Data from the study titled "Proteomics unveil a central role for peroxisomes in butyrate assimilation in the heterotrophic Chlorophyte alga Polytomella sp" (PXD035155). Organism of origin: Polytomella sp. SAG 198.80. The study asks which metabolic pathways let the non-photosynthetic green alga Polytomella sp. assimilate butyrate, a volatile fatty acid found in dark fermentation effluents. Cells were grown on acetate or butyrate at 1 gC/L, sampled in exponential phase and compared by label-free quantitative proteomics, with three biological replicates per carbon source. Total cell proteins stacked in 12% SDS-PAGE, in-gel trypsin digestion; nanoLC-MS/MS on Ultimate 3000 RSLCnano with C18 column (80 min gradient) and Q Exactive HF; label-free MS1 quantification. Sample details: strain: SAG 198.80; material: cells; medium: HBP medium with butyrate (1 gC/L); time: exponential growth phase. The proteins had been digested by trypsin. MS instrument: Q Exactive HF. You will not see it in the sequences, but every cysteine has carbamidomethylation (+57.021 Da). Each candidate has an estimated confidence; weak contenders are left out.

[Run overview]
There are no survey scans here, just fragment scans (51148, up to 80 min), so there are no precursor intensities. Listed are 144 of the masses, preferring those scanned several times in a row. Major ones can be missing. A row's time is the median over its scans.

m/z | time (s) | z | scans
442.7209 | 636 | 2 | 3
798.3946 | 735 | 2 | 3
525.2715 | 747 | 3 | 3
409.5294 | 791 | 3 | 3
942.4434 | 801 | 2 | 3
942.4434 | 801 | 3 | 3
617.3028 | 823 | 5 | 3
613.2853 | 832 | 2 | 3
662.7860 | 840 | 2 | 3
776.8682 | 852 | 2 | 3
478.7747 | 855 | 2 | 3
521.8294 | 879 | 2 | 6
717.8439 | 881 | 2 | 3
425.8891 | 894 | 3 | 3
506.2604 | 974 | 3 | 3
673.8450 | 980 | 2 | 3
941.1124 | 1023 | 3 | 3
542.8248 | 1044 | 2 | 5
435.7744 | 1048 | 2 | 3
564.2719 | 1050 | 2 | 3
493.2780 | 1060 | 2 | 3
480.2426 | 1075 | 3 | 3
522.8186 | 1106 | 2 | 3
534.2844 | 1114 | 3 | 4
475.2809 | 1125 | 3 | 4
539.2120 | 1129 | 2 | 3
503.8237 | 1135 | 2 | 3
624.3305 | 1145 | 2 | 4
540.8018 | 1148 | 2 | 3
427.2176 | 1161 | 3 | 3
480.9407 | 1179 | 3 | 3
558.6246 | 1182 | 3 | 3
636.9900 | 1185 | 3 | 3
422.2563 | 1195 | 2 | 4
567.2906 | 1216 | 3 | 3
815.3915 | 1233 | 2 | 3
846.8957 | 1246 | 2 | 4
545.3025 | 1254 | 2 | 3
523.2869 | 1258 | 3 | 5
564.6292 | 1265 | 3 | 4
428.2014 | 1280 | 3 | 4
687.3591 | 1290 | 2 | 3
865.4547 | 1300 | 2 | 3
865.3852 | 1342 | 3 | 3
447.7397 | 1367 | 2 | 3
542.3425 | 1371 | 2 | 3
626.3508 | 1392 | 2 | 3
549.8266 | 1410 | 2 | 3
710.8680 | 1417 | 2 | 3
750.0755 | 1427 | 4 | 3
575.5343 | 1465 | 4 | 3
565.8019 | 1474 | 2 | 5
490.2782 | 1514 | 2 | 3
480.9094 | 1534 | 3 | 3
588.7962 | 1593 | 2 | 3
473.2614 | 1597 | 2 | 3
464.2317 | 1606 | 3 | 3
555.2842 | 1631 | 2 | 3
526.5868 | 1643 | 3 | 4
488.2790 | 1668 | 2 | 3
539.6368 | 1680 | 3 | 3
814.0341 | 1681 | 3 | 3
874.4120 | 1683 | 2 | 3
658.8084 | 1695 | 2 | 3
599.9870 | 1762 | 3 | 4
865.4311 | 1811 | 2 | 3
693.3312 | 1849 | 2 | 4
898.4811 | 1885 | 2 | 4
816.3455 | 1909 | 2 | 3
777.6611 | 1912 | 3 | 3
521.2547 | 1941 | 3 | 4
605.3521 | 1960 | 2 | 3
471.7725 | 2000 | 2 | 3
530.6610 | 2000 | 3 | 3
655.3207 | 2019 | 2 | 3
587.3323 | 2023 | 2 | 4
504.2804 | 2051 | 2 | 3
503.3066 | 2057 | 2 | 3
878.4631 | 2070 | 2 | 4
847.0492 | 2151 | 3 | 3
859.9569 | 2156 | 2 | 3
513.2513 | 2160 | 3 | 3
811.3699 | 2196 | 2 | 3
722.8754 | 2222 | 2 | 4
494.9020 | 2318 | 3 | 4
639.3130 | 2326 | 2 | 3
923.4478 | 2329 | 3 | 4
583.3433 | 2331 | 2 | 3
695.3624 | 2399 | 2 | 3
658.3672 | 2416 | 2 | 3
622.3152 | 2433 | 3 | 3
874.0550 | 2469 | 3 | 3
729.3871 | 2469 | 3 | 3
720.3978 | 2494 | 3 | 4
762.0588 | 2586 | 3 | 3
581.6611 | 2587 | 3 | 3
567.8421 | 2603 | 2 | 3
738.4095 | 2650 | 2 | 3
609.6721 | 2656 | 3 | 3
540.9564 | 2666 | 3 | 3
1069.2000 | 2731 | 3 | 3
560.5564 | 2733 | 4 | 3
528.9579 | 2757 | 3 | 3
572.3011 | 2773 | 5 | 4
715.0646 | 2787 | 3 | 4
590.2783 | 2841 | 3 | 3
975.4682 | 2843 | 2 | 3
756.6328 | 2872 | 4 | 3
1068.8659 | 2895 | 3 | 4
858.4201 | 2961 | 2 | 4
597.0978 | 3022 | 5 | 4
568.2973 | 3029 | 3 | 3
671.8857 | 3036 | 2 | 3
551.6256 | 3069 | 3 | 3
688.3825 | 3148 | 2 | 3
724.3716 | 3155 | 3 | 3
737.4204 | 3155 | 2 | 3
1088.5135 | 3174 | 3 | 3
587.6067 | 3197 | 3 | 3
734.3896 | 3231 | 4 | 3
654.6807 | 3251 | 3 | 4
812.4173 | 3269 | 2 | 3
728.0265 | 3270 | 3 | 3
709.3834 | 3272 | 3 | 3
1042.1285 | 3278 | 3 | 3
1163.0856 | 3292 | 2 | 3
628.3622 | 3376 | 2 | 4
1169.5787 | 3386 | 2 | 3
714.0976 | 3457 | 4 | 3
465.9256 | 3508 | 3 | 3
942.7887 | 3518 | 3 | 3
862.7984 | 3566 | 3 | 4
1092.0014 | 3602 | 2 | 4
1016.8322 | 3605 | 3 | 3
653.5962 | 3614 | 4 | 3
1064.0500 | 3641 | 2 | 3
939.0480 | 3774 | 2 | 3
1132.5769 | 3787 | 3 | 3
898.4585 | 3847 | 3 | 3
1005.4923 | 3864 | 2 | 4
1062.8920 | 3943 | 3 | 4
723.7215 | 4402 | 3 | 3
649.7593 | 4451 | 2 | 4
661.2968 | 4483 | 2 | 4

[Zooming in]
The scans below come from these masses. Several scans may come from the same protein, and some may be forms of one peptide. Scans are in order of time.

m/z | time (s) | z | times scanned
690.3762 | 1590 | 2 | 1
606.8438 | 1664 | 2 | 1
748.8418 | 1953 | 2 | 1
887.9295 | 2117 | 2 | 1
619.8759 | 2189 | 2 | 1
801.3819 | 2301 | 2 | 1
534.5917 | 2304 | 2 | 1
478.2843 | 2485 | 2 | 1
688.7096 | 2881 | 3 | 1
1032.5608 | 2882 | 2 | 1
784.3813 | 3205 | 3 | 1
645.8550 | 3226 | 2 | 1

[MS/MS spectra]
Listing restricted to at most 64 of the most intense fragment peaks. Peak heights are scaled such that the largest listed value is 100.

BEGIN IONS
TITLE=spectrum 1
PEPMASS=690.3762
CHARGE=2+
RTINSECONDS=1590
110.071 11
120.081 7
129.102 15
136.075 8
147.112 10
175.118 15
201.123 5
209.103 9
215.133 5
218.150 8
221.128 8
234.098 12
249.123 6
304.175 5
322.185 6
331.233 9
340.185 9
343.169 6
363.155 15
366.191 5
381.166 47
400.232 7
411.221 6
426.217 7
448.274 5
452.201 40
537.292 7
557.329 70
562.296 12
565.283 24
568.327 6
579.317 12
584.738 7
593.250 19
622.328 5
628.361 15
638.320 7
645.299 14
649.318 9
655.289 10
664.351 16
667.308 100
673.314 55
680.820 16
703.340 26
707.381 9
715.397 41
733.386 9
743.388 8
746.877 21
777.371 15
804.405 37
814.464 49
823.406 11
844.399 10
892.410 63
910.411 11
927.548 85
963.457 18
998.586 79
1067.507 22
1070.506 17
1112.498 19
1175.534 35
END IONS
Rank 1: GWHAIVSAPELAK at M+1 0.99
From: Clp R domain-containing protein (PPAR00522_LOCUS20450, A0A7S0YRK3, Polytomella parva)
What each peak is: 110.071 is imm H, 129.102 is y1-H2O, 147.112 is y1, 201.123 is y2-NH3, 209.103 is HA internal, 218.150 is y2, 322.185 is HAI internal, 331.233 is y3, 340.185 is PEL internal, 363.155 is b3-H2O, 381.166 is b3, 411.221 is APEL internal, 452.201 is b4, 537.292 is a5, 557.329 is y5, 565.283 is b5, 568.327 is y11 2+, 628.361 is y6, 664.351 is b6, 715.397 is y7, 814.464 is y8, 927.548 is y9, 998.586 is y10

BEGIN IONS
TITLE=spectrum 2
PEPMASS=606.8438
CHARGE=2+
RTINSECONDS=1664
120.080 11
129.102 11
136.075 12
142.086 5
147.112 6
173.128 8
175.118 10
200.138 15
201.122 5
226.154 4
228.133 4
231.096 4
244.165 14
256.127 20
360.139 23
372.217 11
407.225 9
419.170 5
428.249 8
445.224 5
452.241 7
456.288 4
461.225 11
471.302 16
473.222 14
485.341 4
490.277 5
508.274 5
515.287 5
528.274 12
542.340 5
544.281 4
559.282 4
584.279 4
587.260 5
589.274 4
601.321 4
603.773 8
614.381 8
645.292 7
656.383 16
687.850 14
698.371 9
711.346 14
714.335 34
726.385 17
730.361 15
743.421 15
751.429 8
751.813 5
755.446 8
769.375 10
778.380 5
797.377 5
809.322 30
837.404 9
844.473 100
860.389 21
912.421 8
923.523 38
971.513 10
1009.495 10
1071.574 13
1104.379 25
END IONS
Rank 1: (+42.01)-VNITEEIKPK 0.99
From: HTH La-type RNA-binding domain-containing protein (PPAR00522_LOCUS3553, A0A7S0YBD1, Polytomella parva)
What each peak is: 129.102 is y1-H2O, 142.086 is b1, 147.112 is y1, 226.154 is y2-H2O, 228.133 is a2, 244.165 is y2, 256.127 is b2, 360.139 is TEE internal, 372.217 is y6 2+, 473.222 is ITEE internal, 485.341 is y4, 614.381 is y5, 743.421 is y6, 844.473 is y7

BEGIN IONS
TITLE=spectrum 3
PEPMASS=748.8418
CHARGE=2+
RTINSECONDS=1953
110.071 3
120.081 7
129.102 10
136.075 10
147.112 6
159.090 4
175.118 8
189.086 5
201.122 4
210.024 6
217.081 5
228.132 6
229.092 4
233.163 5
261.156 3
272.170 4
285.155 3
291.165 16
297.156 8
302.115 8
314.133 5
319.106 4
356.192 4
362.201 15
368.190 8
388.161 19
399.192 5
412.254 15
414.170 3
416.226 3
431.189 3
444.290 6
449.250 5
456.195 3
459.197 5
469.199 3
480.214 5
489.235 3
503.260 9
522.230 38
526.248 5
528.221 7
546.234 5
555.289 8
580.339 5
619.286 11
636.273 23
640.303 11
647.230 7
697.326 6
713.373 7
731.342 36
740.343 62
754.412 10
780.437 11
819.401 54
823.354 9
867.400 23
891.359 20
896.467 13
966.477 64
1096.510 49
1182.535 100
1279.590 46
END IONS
Rank 1: SEPSEFSIDDLEK at M+1 0.98
From: EVE domain-containing protein (PPAR00522_LOCUS19699, A0A7S0VGA9, Polytomella parva)
What each peak is: 120.081 is imm F, 129.102 is y1-H2O, 147.112 is y1, 189.086 is a2, 217.081 is b2, 314.133 is b3, 619.286 is y5, 640.303 is y11 2+, 819.401 is y7, 966.477 is y8, 1182.535 is y10, 1279.590 is y11

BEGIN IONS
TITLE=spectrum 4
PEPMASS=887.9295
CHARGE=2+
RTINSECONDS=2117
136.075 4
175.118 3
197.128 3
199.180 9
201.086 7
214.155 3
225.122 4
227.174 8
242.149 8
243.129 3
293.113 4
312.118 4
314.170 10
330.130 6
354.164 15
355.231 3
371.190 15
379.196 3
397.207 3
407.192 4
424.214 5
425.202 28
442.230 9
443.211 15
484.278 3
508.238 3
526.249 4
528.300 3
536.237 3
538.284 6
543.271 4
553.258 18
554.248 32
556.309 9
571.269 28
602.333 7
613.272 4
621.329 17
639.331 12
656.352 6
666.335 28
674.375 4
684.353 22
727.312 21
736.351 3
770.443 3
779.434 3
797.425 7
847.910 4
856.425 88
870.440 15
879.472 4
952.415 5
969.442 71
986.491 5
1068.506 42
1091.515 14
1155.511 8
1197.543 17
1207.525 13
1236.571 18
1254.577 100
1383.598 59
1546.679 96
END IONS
Rank 1: LIYEGEVIENYSGMR at M+2 0.99
From: Thioredoxin domain-containing protein (PPAR00522_LOCUS395, A0A7S0UIS9, Polytomella parva)
What each peak is: 136.075 is imm Y, 175.118 is y1, 199.180 is a2, 227.174 is b2, 293.113 is YE internal, 526.249 is y9-NH3 2+, 613.272 is y5, 727.312 is y6, 952.415 is y8-NH3, 969.442 is y8, 1068.506 is y9, 1197.543 is y10, 1236.571 is y11-H2O, 1254.577 is y11, 1383.598 is y12, 1546.679 is y13

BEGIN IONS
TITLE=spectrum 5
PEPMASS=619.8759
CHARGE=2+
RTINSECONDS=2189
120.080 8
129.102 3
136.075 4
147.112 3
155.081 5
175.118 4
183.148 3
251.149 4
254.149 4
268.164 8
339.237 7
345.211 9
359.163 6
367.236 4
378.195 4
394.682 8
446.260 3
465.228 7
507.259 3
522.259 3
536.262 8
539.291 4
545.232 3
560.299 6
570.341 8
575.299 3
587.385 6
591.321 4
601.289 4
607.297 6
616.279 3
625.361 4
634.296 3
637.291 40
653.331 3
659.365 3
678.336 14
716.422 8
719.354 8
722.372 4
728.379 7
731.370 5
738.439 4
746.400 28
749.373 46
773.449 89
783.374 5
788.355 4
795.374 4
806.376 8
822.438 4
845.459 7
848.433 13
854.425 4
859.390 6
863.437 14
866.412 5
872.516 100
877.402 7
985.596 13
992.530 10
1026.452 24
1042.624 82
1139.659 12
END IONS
Rank 1: VPGIVGEITVVR 0.99
From: EVE domain-containing protein (PPAR00522_LOCUS19699, A0A7S0VGA9, Polytomella parva)
What each peak is: 155.081 is PG internal, 175.118 is y1, 254.149 is b3, 268.164 is PGI internal, 339.237 is a4, 367.236 is b4, 570.341 is y11 2+, 587.385 is y5, 716.422 is y6, 773.449 is y7, 872.516 is y8, 985.596 is y9, 1042.624 is y10
Probably co-isolated: HLAEADIIFVSVNTPTK, charge 3, m/z 619.00; its peaks: 147.112 is y1, 251.149 is b2, 345.211 is y3, 446.260 is y4, 560.299 is y5, 637.291 is b6, 659.365 is y6, 746.400 is y7

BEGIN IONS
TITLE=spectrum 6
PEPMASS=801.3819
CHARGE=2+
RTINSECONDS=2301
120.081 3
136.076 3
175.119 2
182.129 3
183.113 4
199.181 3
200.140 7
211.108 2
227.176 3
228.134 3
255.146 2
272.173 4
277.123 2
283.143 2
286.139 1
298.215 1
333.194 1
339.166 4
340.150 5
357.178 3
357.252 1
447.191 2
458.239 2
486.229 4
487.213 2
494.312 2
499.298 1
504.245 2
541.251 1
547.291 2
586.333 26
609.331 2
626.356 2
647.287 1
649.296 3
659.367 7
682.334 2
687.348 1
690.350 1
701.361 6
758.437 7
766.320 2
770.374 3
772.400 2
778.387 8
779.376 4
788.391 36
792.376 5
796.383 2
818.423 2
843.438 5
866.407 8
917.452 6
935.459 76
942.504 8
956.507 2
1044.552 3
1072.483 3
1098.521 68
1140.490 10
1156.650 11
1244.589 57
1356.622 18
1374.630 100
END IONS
Rank 1: QVEFYFSDSNLPR 0.99
From: HTH La-type RNA-binding domain-containing protein (PPAR00522_LOCUS3553, A0A7S0YBD1, Polytomella parva)
What each peak is: 120.081 is imm F, 136.076 is imm Y, 175.119 is y1, 200.140 is a2, 211.108 is b2-NH3, 228.134 is b2, 255.146 is y2-NH3, 272.173 is y2, 339.166 is b3-H2O, 340.150 is b3-NH3, 357.178 is b3, 486.229 is b4-H2O, 487.213 is b4-NH3, 499.298 is y4, 504.245 is b4, 541.251 is y9-NH3 2+, 586.333 is y5, 649.296 is b5-H2O, 701.361 is y6, 770.374 is y7-H2O, 788.391 is y7, 792.376 is parent-H2O 2+, 917.452 is y8-H2O, 935.459 is y8, 1098.521 is y9, 1356.622 is y11-H2O, 1374.630 is y11

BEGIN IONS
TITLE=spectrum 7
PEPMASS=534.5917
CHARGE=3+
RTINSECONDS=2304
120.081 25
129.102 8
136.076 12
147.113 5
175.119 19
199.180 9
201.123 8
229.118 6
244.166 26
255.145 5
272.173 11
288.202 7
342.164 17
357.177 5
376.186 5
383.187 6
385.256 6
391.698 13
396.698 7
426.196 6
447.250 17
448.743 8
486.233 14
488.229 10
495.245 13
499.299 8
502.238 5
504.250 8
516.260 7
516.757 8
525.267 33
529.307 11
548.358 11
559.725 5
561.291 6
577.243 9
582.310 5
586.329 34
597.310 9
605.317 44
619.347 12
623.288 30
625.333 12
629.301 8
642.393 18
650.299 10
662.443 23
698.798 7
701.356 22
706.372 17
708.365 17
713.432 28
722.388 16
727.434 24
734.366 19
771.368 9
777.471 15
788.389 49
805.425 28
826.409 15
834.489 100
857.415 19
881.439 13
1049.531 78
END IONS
The same neutral mass as scan 6, at another charge and at about the same time. The peaks in common include that scan's b3, b4, y1, y2, y4, y5, y6 and y7.
Rank 1: QVEFYFSDSNLPR 0.99
From: HTH La-type RNA-binding domain-containing protein (PPAR00522_LOCUS3553, A0A7S0YBD1, Polytomella parva)
What each peak is: 120.081 is imm F, 136.076 is imm Y, 175.119 is y1, 255.145 is y2-NH3, 272.173 is y2, 357.177 is b3, 376.186 is VEF internal, 385.256 is y3, 486.233 is b4-H2O, 499.299 is y4, 504.250 is b4, 586.329 is y5, 701.356 is y6, 771.368 is y7-NH3, 788.389 is y7

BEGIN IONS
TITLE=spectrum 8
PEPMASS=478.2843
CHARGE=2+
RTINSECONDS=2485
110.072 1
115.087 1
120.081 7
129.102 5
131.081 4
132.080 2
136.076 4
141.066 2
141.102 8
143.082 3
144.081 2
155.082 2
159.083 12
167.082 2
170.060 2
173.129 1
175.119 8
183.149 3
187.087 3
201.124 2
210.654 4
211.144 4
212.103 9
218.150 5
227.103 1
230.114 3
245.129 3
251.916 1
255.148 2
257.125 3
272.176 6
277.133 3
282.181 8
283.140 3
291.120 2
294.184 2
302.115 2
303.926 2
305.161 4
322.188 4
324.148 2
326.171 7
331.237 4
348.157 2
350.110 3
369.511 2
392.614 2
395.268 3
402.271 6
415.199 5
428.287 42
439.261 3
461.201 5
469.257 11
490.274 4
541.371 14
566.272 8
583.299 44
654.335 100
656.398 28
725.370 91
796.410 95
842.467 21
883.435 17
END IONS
Rank 1: LWDLPLAK 0.99
From: Guanine nucleotide-binding protein subunit beta-like protein (PPAR00522_LOCUS19820, A0A7S0VJY1, Polytomella parva)
What each peak is: 129.102 is y1-H2O, 201.124 is y2-NH3, 218.150 is y2, 272.176 is a2, 331.237 is y3, 415.199 is b3, 428.287 is y4, 541.371 is y5, 656.398 is y6

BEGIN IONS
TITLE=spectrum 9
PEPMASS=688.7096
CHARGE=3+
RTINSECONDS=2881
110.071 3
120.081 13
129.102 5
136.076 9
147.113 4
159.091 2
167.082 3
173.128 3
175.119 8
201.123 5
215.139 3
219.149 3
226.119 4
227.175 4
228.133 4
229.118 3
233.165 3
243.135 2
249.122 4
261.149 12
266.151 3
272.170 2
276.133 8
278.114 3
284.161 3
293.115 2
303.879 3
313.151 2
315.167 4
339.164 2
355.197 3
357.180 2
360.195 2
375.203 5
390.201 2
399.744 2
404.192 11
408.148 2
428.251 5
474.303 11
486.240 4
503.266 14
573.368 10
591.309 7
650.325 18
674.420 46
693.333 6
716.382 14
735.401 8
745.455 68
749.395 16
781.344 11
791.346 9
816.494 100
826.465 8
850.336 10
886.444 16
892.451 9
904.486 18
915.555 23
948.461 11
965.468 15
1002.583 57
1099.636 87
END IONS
Rank 1: FQQVFVSEPSVAATVSVLR 0.99
From: Clp R domain-containing protein (PPAR00522_LOCUS20450, A0A7S0YRK3, Polytomella parva)
What each peak is: 120.081 is imm F, 173.128 is TV-CO internal, 175.119 is y1, 201.123 is TV internal, 228.133 is QV internal, 266.151 is PSV-H2O internal, 276.133 is b2, 284.161 is PSV internal, 355.197 is PSVA internal, 375.203 is QVF internal, 399.744 is y8-H2O 2+, 404.192 is b3, 474.303 is y4, 486.240 is b4-NH3, 503.266 is b4, 573.368 is y5, 650.325 is b5, 674.420 is y6, 745.455 is y7, 749.395 is b6, 816.494 is y8, 915.555 is y9, 965.468 is b8, 1002.583 is y10, 1099.636 is y11

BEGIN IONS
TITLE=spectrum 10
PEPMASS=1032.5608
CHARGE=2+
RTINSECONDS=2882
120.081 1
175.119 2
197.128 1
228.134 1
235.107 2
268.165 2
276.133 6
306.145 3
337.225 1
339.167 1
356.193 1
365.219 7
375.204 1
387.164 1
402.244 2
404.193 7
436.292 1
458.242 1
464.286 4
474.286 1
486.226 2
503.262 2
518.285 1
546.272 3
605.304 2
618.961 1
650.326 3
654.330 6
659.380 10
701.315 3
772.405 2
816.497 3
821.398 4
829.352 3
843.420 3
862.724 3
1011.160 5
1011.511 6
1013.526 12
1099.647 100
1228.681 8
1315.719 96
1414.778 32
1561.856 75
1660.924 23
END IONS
Same neutral mass as scan 9, at another charge and at about the same time. Recurring here: scan 9's b2, b3, b4, b5, y1, y8 and y11.
Rank 1: FQQVFVSEPSVAATVSVLR 0.99
From: Clp R domain-containing protein (PPAR00522_LOCUS20450, A0A7S0YRK3, Polytomella parva)
What each peak is: 120.081 is imm F, 175.119 is y1, 228.134 is QV internal, 276.133 is b2, 356.193 is QQV internal, 375.204 is QVF internal, 387.164 is b3-NH3, 404.193 is b3, 486.226 is b4-NH3, 503.262 is b4, 650.326 is b5, 816.497 is y8, 1099.647 is y11, 1228.681 is y12, 1315.719 is y13, 1414.778 is y14, 1561.856 is y15, 1660.924 is y16

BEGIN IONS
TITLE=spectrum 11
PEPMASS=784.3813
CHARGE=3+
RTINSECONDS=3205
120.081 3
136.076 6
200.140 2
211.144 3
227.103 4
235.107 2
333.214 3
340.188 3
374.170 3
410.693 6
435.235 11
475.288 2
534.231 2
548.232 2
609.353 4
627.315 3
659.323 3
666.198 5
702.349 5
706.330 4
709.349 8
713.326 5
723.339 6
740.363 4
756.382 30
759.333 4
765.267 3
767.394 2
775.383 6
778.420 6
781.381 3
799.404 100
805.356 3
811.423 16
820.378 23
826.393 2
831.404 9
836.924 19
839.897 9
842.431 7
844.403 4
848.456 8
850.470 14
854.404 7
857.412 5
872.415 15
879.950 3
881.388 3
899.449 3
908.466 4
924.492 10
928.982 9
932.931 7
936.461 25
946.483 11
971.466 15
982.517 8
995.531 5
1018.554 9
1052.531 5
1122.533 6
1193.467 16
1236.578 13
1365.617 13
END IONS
Rank 1: LPEFWEAIENWHPSAASNPR 0.99
From: Uncharacterized protein (PPAR00522_LOCUS2402, A0A7S0UT38, Polytomella parva)
What each peak is: 120.081 is imm F, 211.144 is b2, 340.188 is b3, 374.170 is PEF internal, 534.231 is FWEA internal, 702.349 is y7, 775.383 is y14 2+, 781.381 is y8-H2O, 799.404 is y8, 839.897 is y15 2+, 932.931 is y16 2+, 936.461 is y9, 1122.533 is y10, 1236.578 is y11, 1365.617 is y12

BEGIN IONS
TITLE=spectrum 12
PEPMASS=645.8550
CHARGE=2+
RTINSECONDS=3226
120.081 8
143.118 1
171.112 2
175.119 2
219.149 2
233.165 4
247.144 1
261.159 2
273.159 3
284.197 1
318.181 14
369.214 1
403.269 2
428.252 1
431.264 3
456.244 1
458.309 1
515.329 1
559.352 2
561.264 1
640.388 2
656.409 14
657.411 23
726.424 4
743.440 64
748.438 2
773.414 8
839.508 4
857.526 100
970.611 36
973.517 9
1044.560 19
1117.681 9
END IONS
Rank 1: VFASLEELLGGR 0.90
From: ACT domain-containing protein (PPAR00522_LOCUS14130, A0A6U0WSM7, Polytomella parva)
What each peak is: 120.081 is imm F, 175.119 is y1, 219.149 is a2, 247.144 is b2, 318.181 is b3, 515.329 is y5, 773.414 is y7, 1044.560 is y10

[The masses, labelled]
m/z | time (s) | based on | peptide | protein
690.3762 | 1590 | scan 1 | GWHAIVSAPELAK at M+1 | Clp R domain-containing protein (A0A7S0YRK3)
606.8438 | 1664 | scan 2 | (+42.01)-VNITEEIKPK | HTH La-type RNA-binding domain-containing protein (A0A7S0YBD1)
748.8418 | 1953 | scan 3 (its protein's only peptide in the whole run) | SEPSEFSIDDLEK at M+1 | EVE domain-containing protein (A0A7S0VGA9) (rests on one peptide)
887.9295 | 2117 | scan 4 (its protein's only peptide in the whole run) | LIYEGEVIENYSGMR at M+2 | Thioredoxin domain-containing protein (A0A7S0UIS9) (rests on one peptide)
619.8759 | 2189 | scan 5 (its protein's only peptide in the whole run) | VPGIVGEITVVR | EVE domain-containing protein (A0A7S0VGA9) (rests on one peptide)
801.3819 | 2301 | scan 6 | QVEFYFSDSNLPR | HTH La-type RNA-binding domain-containing protein (A0A7S0YBD1)
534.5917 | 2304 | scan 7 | QVEFYFSDSNLPR | HTH La-type RNA-binding domain-containing protein (A0A7S0YBD1)
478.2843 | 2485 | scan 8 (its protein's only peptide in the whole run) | LWDLPLAK | Guanine nucleotide-binding protein subunit beta-like protein (A0A7S0VJY1) (rests on one peptide)
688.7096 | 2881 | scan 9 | FQQVFVSEPSVAATVSVLR | Clp R domain-containing protein (A0A7S0YRK3)
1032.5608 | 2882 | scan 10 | FQQVFVSEPSVAATVSVLR | Clp R domain-containing protein (A0A7S0YRK3)
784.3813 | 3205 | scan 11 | LPEFWEAIENWHPSAASNPR | Uncharacterized protein (A0A7S0UT38)
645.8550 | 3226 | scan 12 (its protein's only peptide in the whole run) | VFASLEELLGGR | ACT domain-containing protein (A0A6U0WSM7) (rests on one peptide)

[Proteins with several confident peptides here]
- Scans 1, 9 and 10: 2 peptides of Clp R domain-containing protein (PPAR00522_LOCUS20450, A0A7S0YRK3, Polytomella parva). These scans cover residues 111-123 and 441-459 of its 549 residues.
- Scans 2, 6 and 7: 2 peptides of HTH La-type RNA-binding domain-containing protein (PPAR00522_LOCUS3553, A0A7S0YBD1, Polytomella parva). These scans cover residues 2-11 and 15-27 of its 274 residues.
- Scans 3 and 5: 2 peptides of EVE domain-containing protein (PPAR00522_LOCUS19699, A0A7S0VGA9, Polytomella parva). These scans cover residues 34-46 and 95-106 of its 376 residues.